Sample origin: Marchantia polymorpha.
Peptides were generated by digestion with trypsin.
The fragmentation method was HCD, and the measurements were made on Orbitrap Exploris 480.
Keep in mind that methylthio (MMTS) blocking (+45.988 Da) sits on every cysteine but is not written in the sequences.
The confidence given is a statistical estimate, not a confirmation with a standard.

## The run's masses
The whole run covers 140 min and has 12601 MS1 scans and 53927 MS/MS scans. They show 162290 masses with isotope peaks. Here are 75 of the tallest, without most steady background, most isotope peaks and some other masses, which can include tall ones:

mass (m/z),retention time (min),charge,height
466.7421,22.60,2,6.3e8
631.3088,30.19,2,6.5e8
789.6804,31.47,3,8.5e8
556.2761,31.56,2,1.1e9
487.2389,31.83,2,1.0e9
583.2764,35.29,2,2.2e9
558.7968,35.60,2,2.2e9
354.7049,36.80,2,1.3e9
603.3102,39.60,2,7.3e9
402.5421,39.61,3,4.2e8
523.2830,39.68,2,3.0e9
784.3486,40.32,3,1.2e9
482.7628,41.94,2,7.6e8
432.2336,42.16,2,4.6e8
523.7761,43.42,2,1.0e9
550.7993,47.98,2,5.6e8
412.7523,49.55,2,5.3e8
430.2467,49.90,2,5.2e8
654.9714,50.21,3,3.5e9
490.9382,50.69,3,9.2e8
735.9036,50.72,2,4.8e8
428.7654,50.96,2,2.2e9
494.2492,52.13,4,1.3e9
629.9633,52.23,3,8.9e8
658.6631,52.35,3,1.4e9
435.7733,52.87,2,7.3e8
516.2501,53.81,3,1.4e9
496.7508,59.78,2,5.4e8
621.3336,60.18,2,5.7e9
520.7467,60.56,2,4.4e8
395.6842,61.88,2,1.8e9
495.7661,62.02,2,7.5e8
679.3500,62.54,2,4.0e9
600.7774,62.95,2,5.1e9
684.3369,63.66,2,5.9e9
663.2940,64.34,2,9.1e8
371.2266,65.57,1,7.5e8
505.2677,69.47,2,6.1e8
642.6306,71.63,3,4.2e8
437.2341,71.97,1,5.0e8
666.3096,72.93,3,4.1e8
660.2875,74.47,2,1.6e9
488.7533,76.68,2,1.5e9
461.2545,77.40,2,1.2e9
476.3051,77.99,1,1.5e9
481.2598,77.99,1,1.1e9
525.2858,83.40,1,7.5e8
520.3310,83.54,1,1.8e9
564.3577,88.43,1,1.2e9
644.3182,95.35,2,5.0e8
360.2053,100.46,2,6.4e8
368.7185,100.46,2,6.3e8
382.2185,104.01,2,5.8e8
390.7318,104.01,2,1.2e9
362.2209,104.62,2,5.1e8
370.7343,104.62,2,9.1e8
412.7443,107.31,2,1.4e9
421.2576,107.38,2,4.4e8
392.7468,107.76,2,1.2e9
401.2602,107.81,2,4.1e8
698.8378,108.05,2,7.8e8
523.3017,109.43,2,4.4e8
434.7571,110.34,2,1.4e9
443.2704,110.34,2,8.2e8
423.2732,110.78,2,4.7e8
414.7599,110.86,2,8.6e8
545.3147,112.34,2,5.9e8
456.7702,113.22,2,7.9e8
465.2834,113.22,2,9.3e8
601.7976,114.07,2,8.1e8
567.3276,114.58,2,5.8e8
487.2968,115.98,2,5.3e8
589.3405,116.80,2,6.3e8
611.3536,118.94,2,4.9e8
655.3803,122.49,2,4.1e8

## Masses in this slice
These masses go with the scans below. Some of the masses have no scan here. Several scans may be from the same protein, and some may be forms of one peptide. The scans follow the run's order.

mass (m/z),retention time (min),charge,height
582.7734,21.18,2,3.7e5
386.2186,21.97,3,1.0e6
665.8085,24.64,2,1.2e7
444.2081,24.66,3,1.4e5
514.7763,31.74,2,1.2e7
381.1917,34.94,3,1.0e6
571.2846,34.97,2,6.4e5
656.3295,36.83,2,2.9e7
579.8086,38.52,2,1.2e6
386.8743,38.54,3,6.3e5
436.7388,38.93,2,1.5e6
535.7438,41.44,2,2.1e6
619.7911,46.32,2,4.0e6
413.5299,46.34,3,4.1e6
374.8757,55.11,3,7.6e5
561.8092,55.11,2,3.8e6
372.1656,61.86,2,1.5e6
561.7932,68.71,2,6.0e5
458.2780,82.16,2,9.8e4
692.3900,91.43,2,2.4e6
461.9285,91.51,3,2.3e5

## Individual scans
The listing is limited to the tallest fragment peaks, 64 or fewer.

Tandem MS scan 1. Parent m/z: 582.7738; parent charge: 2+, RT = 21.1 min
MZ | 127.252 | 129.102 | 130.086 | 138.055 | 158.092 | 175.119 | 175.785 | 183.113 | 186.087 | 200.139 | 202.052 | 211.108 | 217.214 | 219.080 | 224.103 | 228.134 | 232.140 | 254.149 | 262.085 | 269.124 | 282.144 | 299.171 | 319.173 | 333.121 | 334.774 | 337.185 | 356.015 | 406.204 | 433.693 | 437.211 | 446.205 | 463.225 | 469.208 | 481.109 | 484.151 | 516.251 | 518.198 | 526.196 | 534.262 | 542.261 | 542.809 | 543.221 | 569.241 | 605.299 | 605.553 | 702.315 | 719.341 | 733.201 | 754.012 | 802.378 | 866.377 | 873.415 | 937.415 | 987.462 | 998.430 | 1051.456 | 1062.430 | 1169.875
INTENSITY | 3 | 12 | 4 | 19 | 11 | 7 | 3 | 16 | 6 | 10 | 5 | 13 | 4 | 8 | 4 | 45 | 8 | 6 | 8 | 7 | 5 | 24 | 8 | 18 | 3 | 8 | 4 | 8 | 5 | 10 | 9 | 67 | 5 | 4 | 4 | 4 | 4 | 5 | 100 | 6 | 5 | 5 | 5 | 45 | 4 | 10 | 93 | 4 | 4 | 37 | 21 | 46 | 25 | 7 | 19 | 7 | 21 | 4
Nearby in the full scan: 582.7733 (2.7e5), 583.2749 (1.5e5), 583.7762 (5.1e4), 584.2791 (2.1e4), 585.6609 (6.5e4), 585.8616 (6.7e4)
Matches:
1. LNAM[Oxidation]NAAGSSGR (very strong, 99%)
Source protein: COR domain-containing protein (Mp_1g27080, A0AAF6AUR5)
Explained peaks:
158.092  y1-17
175.119  y1
186.087  int(NA)
200.139  a2
211.108  b2-17
219.080  int(AM[Oxidation])
228.134  b2
232.140  y2
262.085  int(M[Oxidation]N)
282.144  b3-17
299.171  b3
319.173  y3
333.121  int(NAM[Oxidation])
406.204  y4
433.693  y9^2
437.211  y10-64^2
446.205  b4
463.225  y5
469.208  y10^2
516.251  y6-18
534.262  y6
543.221  b5-17
605.299  y7
719.341  y8
802.378  y9-64
866.377  y9
873.415  y10-64
937.415  y10
987.462  y11-64
1051.456  y11

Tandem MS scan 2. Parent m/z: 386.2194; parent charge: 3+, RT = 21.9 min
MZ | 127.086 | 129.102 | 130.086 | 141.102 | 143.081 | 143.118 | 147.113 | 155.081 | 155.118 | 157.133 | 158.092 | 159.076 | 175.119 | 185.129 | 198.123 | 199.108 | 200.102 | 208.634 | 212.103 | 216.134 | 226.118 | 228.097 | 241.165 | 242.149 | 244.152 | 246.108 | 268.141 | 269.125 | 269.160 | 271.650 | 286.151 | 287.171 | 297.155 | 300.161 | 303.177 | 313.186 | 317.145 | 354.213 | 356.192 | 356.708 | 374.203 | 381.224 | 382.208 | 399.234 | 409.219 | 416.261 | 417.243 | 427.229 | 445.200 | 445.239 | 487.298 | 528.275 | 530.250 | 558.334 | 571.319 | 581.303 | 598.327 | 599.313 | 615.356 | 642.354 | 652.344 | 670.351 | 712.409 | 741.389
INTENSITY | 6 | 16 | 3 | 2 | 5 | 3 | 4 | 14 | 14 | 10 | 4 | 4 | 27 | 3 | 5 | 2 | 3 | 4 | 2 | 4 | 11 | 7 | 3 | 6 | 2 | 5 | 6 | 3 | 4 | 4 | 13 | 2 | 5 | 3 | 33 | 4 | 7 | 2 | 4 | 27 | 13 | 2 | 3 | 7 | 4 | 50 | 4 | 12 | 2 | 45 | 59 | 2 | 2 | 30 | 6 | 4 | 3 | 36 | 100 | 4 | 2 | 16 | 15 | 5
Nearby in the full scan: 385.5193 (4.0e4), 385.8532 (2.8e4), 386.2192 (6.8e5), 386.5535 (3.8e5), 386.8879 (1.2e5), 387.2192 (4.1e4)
Matches:
1. KSSAAPGAALQR (very strong, 98%)
Source protein: COR domain-containing protein (Mp_1g27080, A0AAF6AUR5)
Explained peaks:
127.086  int(PG-28)
143.081  b3-18^2
155.081  int(PG)
157.133  int(AL-28)
158.092  y1-17
159.076  int(SA)
175.119  y1
185.129  int(AL)
198.123  b2-18
199.108  b2-17
200.102  int(GAA)
208.634  y3^2
216.134  b2
226.118  int(APG)
228.097  int(SSA-18)
242.149  int(LQ)
244.152  y4^2
246.108  int(SSA)
271.650  b6^2
286.151  y2-17
297.155  int(AAPG)
300.161  b7^2
303.177  y2
313.186  int(ALQ)
317.145  int(SSAA)
356.192  b4-18
356.708  y7^2
374.203  b4
399.234  y3-17
416.261  y3
417.243  a5
427.229  b5-18
445.239  b5
487.298  y4
558.334  y5
571.319  a7
581.303  b7-18
598.327  y6-17
599.313  b7
615.356  y6
642.354  a8
652.344  b8-18
670.351  b8
712.409  y7
741.389  b9

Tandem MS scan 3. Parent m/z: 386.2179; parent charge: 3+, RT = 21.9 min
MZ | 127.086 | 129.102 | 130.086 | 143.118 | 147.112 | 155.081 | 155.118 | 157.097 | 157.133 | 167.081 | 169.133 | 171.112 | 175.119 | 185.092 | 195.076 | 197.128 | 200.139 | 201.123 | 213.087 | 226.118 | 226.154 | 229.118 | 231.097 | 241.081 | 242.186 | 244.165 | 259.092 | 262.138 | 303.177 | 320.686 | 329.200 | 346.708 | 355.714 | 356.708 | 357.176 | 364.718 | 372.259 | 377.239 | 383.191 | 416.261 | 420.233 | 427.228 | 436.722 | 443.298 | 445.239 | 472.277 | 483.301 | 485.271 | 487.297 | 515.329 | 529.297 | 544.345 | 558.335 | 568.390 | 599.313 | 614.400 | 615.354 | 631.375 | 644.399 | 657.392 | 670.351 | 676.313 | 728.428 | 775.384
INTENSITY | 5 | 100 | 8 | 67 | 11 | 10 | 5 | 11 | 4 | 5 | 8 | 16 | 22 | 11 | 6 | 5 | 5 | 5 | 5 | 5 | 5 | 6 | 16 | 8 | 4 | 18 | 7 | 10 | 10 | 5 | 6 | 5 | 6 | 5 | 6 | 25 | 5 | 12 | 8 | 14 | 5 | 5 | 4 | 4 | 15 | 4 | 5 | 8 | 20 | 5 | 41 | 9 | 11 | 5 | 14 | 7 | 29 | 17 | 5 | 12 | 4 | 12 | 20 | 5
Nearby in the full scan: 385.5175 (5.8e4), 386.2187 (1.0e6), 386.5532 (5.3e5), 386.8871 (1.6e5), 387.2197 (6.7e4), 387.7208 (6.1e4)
The same precursor as scan 2 and at about the same time. The peaks in common include that scan's b8, y1, y2, y3, y4, y5, y6 and y7^2.
Matches:
1. KSSAAPGAALQR (very strong, 99%)
Source protein: COR domain-containing protein (Mp_1g27080, A0AAF6AUR5)
Explained peaks:
175.119  y1
226.118  int(APG)
303.177  y2
356.708  y7^2
357.176  b4-17
416.261  y3
427.228  b5-18
445.239  b5
487.297  y4
558.335  y5
599.313  b7
615.354  y6
670.351  b8

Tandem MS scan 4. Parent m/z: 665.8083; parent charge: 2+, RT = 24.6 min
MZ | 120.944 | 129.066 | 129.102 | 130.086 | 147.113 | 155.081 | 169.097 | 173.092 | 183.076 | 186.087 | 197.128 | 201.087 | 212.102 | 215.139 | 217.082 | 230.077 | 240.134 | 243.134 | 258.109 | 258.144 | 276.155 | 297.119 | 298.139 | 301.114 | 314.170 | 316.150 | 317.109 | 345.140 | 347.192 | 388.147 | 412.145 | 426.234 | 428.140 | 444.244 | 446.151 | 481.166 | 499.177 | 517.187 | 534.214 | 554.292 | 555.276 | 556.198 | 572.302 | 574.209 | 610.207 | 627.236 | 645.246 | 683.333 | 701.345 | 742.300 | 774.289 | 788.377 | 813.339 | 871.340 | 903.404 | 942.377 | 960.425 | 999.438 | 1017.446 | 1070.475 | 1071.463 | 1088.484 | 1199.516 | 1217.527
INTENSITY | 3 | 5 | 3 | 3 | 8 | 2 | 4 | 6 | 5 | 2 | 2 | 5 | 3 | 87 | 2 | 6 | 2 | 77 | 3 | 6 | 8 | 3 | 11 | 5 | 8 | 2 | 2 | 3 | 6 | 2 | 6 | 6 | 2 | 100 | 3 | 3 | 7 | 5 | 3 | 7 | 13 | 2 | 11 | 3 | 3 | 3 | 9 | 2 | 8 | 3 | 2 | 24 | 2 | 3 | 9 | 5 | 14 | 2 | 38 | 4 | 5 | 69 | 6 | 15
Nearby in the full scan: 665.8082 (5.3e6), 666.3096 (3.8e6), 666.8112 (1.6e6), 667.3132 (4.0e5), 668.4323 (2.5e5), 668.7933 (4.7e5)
Matches:
1. IEAGGDSEQPAEK (very strong, 99%)
Source protein: COR domain-containing protein (Mp_1g27080, A0AAF6AUR5)
Explained peaks:
129.066  int(AG)
129.102  y1-18
130.086  y1-17
147.113  y1
169.097  int(PA)
173.092  int(EA-28)
183.076  int(EA-18)
186.087  int(AGG)
201.087  int(EA)
215.139  a2
217.082  int(SE)
230.077  int(GGD)
243.134  b2
258.109  int(EQ)
258.144  y2-18
276.155  y2
298.139  int(PAE)
301.114  int(AGGD)
314.170  b3
317.109  int(GGDS)
345.140  int(SEQ)
347.192  y3
426.234  y4-18
444.244  y4
554.292  y5-18
555.276  y5-17
572.302  y5
683.333  y6-18
701.345  y6
788.377  y7
903.404  y8
960.425  y9
999.438  y10-18
1017.446  y10
1070.475  y11-18
1071.463  y11-17
1088.484  y11
1199.516  y12-18
1217.527  y12

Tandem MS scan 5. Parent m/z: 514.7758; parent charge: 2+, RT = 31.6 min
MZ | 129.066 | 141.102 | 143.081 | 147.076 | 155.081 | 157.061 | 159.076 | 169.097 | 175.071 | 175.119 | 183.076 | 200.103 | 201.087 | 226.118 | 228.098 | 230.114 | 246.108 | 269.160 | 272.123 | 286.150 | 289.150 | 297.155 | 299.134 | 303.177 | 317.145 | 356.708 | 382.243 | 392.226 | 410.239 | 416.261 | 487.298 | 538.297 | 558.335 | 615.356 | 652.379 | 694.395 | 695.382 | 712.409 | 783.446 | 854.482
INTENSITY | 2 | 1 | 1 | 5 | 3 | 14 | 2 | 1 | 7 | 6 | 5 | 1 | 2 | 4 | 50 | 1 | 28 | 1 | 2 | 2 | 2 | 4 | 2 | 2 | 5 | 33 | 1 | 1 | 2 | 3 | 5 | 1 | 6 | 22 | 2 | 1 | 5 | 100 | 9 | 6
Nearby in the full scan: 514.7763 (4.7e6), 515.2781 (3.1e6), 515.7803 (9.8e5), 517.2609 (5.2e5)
Against scan 3, the neutral mass is about 128.09 Da lighter. Recurring here: that scan's y1, y2, y3, y4, y5, y6 and y7^2. Shifted by that mass: that scan's b5 to 317.145 (b4 here).
Matches:
1. SSAAPGAALQR (very strong, 99%)
Source protein: COR domain-containing protein (Mp_1g27080, A0AAF6AUR5)
Explained peaks:
129.066  int(GA)
141.102  int(AP-28)
143.081  int(AA)
147.076  a2
155.081  int(PG)
157.061  b2-18
159.076  int(SA)
169.097  int(AP)
175.071  b2
175.119  y1
200.103  int(GAA)
226.118  int(APG)
228.098  b3-18
230.114  int(SAA)
246.108  b3
286.150  y2-17
289.150  a4
297.155  int(AAPG)
299.134  b4-18
303.177  y2
317.145  b4
356.708  y7^2
392.226  y8^2
410.239  int(PGAAL)
416.261  y3
487.298  y4
538.297  int(PGAALQ)
558.335  y5
615.356  y6
695.382  y7-17
712.409  y7
783.446  y8
854.482  y9

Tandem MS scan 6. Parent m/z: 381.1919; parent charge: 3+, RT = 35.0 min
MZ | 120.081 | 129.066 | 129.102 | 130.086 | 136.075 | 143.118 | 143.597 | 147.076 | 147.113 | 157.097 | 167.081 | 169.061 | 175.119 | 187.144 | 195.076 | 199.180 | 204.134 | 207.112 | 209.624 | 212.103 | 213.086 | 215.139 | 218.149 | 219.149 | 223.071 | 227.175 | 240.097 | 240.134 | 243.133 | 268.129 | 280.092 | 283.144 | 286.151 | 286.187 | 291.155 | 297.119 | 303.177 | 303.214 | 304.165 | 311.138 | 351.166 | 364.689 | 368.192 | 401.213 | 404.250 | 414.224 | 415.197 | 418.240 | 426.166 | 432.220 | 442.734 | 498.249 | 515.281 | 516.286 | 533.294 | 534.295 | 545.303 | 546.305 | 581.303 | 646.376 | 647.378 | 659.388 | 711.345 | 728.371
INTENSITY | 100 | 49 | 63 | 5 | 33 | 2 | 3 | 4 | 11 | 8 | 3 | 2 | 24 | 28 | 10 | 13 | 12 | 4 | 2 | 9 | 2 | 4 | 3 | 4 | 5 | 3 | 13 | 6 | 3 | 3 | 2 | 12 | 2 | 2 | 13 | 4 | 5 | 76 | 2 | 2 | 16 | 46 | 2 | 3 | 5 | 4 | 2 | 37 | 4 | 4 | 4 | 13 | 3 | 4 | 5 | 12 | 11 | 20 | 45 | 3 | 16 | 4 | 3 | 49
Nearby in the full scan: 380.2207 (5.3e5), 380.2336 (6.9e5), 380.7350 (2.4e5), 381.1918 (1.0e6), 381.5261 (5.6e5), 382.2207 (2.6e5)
Matches:
1. EQGVFYDKR (very strong, 99%)
Source protein: COR domain-containing protein (Mp_1g27080, A0AAF6AUR5)
Explained peaks:
120.081  imm F
129.102  int(GV-28)
136.075  imm Y
143.597  y2-17^2
157.097  int(GV)
175.119  y1
209.624  y3^2
240.097  b2-18
283.144  int(FY-28)
286.187  y2-17
291.155  y4^2
297.119  b3-18
303.214  y2
304.165  int(GVF)
311.138  int(FY)
364.689  y5^2
401.213  y3-17
414.224  y6^2
418.240  y3
426.166  int(FYD)
432.220  int(QGVF)
442.734  y7^2
498.249  y8-17^2
581.303  y4
711.345  y5-17
728.371  y5

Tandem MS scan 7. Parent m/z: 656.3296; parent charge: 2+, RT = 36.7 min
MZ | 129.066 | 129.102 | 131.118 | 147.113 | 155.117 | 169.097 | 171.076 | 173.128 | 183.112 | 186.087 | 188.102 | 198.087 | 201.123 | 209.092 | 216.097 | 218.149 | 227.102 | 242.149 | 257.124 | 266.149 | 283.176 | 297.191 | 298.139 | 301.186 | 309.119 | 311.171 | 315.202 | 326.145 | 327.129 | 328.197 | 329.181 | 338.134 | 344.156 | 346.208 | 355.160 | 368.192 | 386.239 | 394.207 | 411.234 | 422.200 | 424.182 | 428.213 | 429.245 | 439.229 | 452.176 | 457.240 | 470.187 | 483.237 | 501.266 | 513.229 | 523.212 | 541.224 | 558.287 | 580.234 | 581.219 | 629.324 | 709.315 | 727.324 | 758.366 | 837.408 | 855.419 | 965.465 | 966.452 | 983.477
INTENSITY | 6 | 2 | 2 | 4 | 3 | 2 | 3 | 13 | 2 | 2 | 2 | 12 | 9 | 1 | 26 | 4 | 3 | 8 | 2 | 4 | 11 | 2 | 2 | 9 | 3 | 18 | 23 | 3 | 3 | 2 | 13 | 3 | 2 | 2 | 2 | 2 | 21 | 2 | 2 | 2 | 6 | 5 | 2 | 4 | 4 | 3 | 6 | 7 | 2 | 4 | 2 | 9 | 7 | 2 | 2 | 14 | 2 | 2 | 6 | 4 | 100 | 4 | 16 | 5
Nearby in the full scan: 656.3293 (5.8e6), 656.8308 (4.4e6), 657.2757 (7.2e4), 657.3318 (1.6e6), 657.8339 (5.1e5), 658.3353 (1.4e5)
Matches:
1. GASLQPEAGDAPAK (very strong, 99%)
Source protein: COR domain-containing protein (Mp_1g27080, A0AAF6AUR5)
Explained peaks:
129.066  b2
129.102  y1-18
147.113  y1
169.097  int(AP)
188.102  a3
198.087  b3-18
201.123  y2-17
209.092  int(PE-18)
216.097  b3
218.149  y2
227.102  int(PE)
242.149  int(LQ)
297.191  y3-18
298.139  int(PEA)
301.186  a4
311.171  b4-18
315.202  y3
329.181  b4
355.160  int(QPE)
386.239  y4
428.213  y9^2
429.245  a5
439.229  b5-18
457.240  b5
470.187  int(PEAGD)
483.237  y10-18^2
501.266  y5
541.224  int(PEAGDA)
558.287  y6
629.324  y7
758.366  y8
837.408  y9-18
855.419  y9
965.465  y10-18
966.452  y10-17
983.477  y10

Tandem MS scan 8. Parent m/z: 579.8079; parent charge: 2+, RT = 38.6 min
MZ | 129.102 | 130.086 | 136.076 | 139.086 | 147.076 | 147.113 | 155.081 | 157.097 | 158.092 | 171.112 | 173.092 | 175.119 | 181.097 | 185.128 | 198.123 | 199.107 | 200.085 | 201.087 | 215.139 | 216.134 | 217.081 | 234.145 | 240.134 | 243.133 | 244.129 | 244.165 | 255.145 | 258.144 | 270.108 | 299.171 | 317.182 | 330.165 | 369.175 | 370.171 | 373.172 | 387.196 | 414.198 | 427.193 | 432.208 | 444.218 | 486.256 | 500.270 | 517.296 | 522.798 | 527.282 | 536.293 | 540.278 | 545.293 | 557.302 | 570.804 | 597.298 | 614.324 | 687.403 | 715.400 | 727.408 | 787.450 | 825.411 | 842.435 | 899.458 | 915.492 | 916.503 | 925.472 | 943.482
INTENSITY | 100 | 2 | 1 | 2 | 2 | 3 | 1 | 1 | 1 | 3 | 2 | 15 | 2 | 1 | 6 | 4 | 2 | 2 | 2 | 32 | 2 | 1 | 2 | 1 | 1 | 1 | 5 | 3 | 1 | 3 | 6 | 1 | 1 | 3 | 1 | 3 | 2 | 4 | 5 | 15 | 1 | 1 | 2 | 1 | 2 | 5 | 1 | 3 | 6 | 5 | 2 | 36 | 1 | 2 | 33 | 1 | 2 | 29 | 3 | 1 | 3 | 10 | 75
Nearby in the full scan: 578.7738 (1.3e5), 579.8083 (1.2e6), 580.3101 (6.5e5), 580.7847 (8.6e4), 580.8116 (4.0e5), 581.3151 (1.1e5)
Matches:
1. SKTDLGLGPDR (very strong, 99%)
Source protein: COR domain-containing protein (Mp_1g27080, A0AAF6AUR5)
Explained peaks:
155.081  int(GP)
158.092  y1-17
171.112  int(LG)
175.119  y1
198.123  b2-18
199.107  b2-17
216.134  b2
217.081  int(TD)
270.108  int(GPD)
299.171  b3-18
317.182  b3
330.165  int(TDL)
370.171  y3-17
387.196  y3
414.198  b4-18
427.193  y4-17
432.208  b4
444.218  y4
517.296  a5
527.282  b5-18
536.293  y10^2
540.278  y5-17
545.293  b5
557.302  y5
570.804  precursor-18^2
597.298  y6-17
614.324  y6
687.403  a7
715.400  b7
727.408  y7
825.411  y8-17
842.435  y8
925.472  y9-18
943.482  y9

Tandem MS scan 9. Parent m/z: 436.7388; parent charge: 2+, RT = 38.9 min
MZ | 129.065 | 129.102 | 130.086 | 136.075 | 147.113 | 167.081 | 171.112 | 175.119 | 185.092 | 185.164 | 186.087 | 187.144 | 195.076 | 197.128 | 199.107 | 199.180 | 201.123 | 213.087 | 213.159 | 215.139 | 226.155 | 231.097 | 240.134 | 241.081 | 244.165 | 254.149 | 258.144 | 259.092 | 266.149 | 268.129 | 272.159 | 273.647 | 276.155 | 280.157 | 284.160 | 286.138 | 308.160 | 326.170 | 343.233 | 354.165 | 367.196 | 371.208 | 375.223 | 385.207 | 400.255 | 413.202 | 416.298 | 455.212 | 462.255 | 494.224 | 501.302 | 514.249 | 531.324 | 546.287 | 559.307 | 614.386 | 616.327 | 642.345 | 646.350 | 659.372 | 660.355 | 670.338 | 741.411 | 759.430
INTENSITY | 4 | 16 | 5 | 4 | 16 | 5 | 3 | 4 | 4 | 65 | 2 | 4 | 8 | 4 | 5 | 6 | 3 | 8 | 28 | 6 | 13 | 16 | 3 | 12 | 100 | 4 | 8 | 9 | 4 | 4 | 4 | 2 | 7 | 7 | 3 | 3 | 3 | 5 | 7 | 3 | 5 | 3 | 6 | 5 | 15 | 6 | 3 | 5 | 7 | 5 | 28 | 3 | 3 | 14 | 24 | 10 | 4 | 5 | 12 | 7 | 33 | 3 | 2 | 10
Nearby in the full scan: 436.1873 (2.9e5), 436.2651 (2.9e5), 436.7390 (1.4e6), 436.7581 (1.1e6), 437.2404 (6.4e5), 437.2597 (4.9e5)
Matches:
1. EEITGVPK (very strong, 99%)
Source protein: COR domain-containing protein (Mp_1g27080, A0AAF6AUR5)
Explained peaks:
129.102  y1-18
130.086  y1-17
147.113  y1
226.155  y2-18
231.097  a2
240.134  int(TGV-18)
241.081  b2-18
244.165  y2
254.149  int(GVP)
258.144  int(TGV)
259.092  b2
272.159  int(ITG)
343.233  y3
354.165  b3-18
400.255  y4
455.212  b4-18
501.302  y5
614.386  y6

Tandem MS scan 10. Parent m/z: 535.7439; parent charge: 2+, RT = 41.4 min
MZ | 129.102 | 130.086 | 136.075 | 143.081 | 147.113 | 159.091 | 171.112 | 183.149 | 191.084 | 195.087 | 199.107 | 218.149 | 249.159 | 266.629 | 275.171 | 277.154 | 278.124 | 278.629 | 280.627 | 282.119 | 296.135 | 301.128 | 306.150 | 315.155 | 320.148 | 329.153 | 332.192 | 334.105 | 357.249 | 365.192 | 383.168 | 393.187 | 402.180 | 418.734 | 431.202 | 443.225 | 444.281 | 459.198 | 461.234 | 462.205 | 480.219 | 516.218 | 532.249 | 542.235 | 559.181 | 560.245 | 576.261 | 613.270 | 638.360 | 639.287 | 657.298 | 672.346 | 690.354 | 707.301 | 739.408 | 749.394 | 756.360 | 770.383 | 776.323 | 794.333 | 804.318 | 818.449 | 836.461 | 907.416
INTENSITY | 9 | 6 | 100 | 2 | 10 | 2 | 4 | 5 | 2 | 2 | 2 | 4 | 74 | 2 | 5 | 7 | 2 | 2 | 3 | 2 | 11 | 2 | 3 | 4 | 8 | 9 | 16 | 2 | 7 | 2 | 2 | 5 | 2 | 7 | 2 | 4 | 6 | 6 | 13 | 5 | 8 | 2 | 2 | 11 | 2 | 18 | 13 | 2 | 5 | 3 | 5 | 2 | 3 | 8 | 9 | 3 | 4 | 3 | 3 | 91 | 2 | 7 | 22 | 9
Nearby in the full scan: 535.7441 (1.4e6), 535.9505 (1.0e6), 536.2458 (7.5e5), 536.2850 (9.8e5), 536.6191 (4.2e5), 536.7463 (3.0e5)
Matches:
1. YISMDEGGAK (very strong, 99%)
Source protein: COR domain-containing protein (Mp_1g27080, A0AAF6AUR5)
Explained peaks:
129.102  y1-18
130.086  y1-17
136.075  imm Y
147.113  y1
218.149  y2
249.159  a2
275.171  y3
277.154  b2
332.192  y4
334.105  int(SMD)
443.225  y5-18
461.234  y5
576.261  y6
707.301  y7
776.323  y8-18
794.333  y8
907.416  y9
Looks chimeric with: TGHYTPIPTGHSPLK (3+), giving b3 296.135, y3 357.249, y4 444.281, b4 459.198, b5 560.245, y6 638.360, b6 657.298, y7 739.408, b7 770.383, y8 836.461

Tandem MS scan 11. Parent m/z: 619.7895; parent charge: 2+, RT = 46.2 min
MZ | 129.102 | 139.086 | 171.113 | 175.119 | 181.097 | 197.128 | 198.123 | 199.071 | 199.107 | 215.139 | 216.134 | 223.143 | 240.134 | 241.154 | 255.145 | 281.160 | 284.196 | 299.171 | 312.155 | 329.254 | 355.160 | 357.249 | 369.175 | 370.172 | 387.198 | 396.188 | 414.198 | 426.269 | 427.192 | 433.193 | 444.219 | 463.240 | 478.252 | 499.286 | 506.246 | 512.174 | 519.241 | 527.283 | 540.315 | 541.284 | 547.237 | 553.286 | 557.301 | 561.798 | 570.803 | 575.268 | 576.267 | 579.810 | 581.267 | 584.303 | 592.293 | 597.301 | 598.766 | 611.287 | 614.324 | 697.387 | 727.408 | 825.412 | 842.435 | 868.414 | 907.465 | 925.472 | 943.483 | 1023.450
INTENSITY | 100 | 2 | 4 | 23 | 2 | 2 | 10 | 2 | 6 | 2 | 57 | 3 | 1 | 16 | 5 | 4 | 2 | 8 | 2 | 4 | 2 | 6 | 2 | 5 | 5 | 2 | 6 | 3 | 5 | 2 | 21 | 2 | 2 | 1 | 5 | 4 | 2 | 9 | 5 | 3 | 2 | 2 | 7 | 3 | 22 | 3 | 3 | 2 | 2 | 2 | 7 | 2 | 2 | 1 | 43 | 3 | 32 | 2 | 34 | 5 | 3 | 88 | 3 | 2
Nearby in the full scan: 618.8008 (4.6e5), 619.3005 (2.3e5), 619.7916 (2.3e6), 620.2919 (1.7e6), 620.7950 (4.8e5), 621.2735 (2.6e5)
Relative to scan 8, this peptide measures about 79.96 Da heavier. The peaks in common include that scan's b2, y1, y3, y4, y5, y6, y7 and y8. Moved by the same mass: scan 8's b4 to 512.174, y9 to 1023.450.
Matches:
1. SKT[Phospho]DLGLGPDR (very strong, 99%)
Source protein: COR domain-containing protein (Mp_1g27080, A0AAF6AUR5)
Explained peaks:
171.113  int(LG)
175.119  y1
198.123  b2-18
199.107  b2-17
216.134  b2
284.196  int(LGL)
299.171  b3-98
370.172  y3-17
387.198  y3
414.198  b4-98
427.192  y4-17
444.219  y4
463.240  y9-98^2
512.174  b4
527.283  b5-98
557.301  y5
570.803  precursor-98^2
584.303  b6-98
597.301  y6-17
614.324  y6
697.387  b7-98
727.408  y7
825.412  y8-17
842.435  y8
925.472  y9-98
1023.450  y9

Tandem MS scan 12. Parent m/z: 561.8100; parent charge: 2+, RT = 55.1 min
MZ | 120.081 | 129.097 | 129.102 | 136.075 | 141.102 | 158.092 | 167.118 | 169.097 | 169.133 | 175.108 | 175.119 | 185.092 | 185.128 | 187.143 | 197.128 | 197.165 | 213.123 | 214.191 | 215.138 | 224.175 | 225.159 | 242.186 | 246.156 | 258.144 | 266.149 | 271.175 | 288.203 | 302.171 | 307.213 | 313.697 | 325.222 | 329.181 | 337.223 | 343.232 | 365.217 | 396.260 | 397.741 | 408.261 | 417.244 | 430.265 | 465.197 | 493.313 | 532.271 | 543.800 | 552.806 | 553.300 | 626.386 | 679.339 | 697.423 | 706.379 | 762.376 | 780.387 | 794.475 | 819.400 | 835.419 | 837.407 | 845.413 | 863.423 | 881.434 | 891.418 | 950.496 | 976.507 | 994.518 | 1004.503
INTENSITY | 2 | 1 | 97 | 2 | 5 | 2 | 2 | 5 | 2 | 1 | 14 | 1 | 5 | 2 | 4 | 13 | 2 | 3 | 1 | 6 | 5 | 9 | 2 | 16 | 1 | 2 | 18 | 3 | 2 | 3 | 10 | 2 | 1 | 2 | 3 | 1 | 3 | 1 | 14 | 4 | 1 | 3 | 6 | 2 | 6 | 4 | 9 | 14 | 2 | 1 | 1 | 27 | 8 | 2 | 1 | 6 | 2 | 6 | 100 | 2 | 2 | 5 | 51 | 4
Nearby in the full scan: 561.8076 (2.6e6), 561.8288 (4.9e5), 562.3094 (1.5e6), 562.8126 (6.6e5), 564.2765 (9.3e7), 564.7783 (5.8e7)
Matches:
1. KLTTFDELR (very strong, 99%)
Source protein: COR domain-containing protein (Mp_1g27080, A0AAF6AUR5)
Explained peaks:
120.081  imm F
158.092  y1-17
175.119  y1
187.143  int(LT-28)
197.128  int(LT-18)
214.191  a2
215.138  int(LT)
224.175  b2-18
225.159  b2-17
242.186  b2
271.175  y2-17
288.203  y2
325.222  b3-18
343.232  b3
417.244  y3
465.197  int(TTFD)
532.271  y4
552.806  precursor-18^2
553.300  precursor-17^2
679.339  y5
706.379  b6
762.376  y6-18
780.387  y6
835.419  b7
863.423  y7-18
881.434  y7
976.507  y8-18
994.518  y8

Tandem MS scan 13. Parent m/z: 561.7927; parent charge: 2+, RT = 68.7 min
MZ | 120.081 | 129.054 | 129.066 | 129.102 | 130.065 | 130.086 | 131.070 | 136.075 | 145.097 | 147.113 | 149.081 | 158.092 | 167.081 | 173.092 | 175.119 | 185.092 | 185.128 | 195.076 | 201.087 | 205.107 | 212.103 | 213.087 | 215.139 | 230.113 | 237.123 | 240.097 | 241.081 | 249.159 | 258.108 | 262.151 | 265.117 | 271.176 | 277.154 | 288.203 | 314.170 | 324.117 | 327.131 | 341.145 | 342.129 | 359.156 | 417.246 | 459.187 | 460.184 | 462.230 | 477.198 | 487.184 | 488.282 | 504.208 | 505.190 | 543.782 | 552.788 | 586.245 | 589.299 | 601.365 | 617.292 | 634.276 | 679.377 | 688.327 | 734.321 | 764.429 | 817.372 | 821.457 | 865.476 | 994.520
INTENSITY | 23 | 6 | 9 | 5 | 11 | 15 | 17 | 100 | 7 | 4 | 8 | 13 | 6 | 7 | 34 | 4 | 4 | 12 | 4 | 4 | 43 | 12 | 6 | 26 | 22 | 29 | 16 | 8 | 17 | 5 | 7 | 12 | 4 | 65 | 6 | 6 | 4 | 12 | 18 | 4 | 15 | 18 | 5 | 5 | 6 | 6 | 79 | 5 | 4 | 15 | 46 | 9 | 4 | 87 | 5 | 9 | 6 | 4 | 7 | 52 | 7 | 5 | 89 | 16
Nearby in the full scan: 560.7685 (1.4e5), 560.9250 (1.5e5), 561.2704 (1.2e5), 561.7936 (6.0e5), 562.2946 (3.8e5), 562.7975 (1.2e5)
Matches:
1. QETYLAELR (very strong, 99%)
Source protein: COR domain-containing protein (Mp_1g27080, A0AAF6AUR5)
Explained peaks:
136.075  imm Y
158.092  y1-17
173.092  int(AE-28)
175.119  y1
185.128  int(LA)
201.087  int(AE)
230.113  a2
237.123  int(TY-28)
240.097  b2-18
241.081  b2-17
249.159  int(YL-28)
258.108  b2
265.117  int(TY)
271.176  y2-17
277.154  int(YL)
288.203  y2
314.170  int(LAE)
341.145  b3-18
342.129  b3-17
359.156  b3
417.246  y3
488.282  y4
504.208  b4-18
505.190  b4-17
552.788  precursor-18^2
601.365  y5
617.292  b5-18
688.327  b6-18
764.429  y6
817.372  b7-18
865.476  y7
994.520  y8

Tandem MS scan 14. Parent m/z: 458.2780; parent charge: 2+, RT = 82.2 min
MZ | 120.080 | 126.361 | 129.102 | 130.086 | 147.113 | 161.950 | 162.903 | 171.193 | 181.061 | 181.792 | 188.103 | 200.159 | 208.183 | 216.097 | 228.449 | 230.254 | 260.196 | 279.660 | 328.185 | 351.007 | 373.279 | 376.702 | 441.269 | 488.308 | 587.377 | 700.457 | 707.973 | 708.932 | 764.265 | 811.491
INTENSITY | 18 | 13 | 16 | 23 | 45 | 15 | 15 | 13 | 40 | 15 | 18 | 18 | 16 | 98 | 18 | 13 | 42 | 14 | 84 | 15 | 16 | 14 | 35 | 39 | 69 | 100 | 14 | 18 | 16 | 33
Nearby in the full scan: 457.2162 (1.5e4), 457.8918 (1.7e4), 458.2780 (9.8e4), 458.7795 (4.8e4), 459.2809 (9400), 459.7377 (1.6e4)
Matches:
1. SQLVDLLK (very strong, 99%)
Source protein: COR domain-containing protein (Mp_1g27080, A0AAF6AUR5)
Explained peaks:
129.102  y1-18
130.086  y1-17
147.113  y1
188.103  a2
216.097  b2
260.196  y2
328.185  int(LVD)
373.279  y3
441.269  int(LVDL)
488.308  y4
587.377  y5
700.457  y6
811.491  y7-17

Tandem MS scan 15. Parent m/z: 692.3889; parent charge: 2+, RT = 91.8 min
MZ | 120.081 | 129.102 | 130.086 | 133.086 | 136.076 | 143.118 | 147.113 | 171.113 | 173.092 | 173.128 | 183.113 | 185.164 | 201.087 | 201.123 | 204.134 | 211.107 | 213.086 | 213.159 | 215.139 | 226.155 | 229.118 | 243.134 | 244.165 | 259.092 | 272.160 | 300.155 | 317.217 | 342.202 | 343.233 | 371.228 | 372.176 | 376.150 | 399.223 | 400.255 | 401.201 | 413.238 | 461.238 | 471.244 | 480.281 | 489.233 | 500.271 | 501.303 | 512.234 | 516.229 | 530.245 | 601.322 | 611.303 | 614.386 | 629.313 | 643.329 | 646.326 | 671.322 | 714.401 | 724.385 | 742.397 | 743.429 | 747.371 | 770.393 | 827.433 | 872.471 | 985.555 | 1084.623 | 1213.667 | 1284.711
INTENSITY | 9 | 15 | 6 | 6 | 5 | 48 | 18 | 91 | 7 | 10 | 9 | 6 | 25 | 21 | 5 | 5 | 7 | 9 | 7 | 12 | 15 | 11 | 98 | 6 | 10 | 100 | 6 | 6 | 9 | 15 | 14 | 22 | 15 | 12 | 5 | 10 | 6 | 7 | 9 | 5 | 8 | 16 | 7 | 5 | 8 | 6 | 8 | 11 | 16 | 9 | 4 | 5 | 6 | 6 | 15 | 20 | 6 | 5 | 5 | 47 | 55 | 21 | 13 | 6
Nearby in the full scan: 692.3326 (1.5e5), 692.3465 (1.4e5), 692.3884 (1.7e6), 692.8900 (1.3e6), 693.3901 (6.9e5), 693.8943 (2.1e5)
Relative to scan 9, this peptide measures about 511.30 Da heavier. Recurring here: scan 9's y1, y2, y3, y4, y5 and y6. Moved by the same mass: that scan's b2 to 770.393 (b7 here).
Matches:
1. VAEVLEEITGVPK (very strong, 99%)
Source protein: COR domain-containing protein (Mp_1g27080, A0AAF6AUR5)
Explained peaks:
129.102  y1-18
130.086  y1-17
143.118  a2
147.113  y1
171.113  b2
173.092  int(AE-28)
185.164  int(VL-28)
201.087  int(AE)
201.123  int(EV-28)
211.107  int(EV-18)
213.159  int(VL)
215.139  int(IT)
226.155  y2-18
229.118  int(EV)
243.134  int(LE)
244.165  y2
259.092  int(EE)
272.160  a3
300.155  b3
342.202  int(EVL)
343.233  y3
371.228  a4
372.176  int(LEE)
399.223  b4
400.255  y4
401.201  int(EITG)
413.238  int(AEVL)
471.244  int(EVLE)
501.303  y5
614.386  y6
742.397  a7
743.429  y7
770.393  b7
872.471  y8
985.555  y9
1084.623  y10
1213.667  y11
1284.711  y12

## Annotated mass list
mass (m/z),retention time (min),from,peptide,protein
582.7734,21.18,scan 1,LNAM[Oxidation]NAAGSSGR,COR domain-containing protein (A0AAF6AUR5)
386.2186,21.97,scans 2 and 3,KSSAAPGAALQR,COR domain-containing protein (A0AAF6AUR5)
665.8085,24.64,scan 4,IEAGGDSEQPAEK,COR domain-containing protein (A0AAF6AUR5)
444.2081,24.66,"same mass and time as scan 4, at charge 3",IEAGGDSEQPAEK,COR domain-containing protein (A0AAF6AUR5)
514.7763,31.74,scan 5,SSAAPGAALQR,COR domain-containing protein (A0AAF6AUR5)
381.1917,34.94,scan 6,EQGVFYDKR,COR domain-containing protein (A0AAF6AUR5)
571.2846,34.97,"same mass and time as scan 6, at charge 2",EQGVFYDKR,COR domain-containing protein (A0AAF6AUR5)
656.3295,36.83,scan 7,GASLQPEAGDAPAK,COR domain-containing protein (A0AAF6AUR5)
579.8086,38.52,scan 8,SKTDLGLGPDR,COR domain-containing protein (A0AAF6AUR5)
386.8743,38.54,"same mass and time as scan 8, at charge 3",SKTDLGLGPDR,COR domain-containing protein (A0AAF6AUR5)
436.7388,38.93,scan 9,EEITGVPK,COR domain-containing protein (A0AAF6AUR5)
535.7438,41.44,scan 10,YISMDEGGAK,COR domain-containing protein (A0AAF6AUR5)
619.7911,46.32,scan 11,SKT[Phospho]DLGLGPDR,COR domain-containing protein (A0AAF6AUR5)
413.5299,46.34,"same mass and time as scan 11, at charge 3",SKT[Phospho]DLGLGPDR,COR domain-containing protein (A0AAF6AUR5)
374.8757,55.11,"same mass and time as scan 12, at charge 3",KLTTFDELR,COR domain-containing protein (A0AAF6AUR5)
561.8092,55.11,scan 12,KLTTFDELR,COR domain-containing protein (A0AAF6AUR5)
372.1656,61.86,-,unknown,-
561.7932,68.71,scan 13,QETYLAELR,COR domain-containing protein (A0AAF6AUR5)
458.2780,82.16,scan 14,SQLVDLLK,COR domain-containing protein (A0AAF6AUR5)
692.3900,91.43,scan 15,VAEVLEEITGVPK,COR domain-containing protein (A0AAF6AUR5)
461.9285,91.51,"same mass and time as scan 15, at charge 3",VAEVLEEITGVPK,COR domain-containing protein (A0AAF6AUR5)

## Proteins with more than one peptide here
- Scans 1, 2, 3, 4, 5, 6, 7, 8, 9, 10, 11, 12, 13, 14 and 15: 13 peptides of COR domain-containing protein (Mp_1g27080, A0AAF6AUR5). These scans cover residues 50-70, 77-88, 107-119, 379-388, 555-562, 714-722, 1342-1354, 1364-1374 and 1377-1399 of its 1638 residues.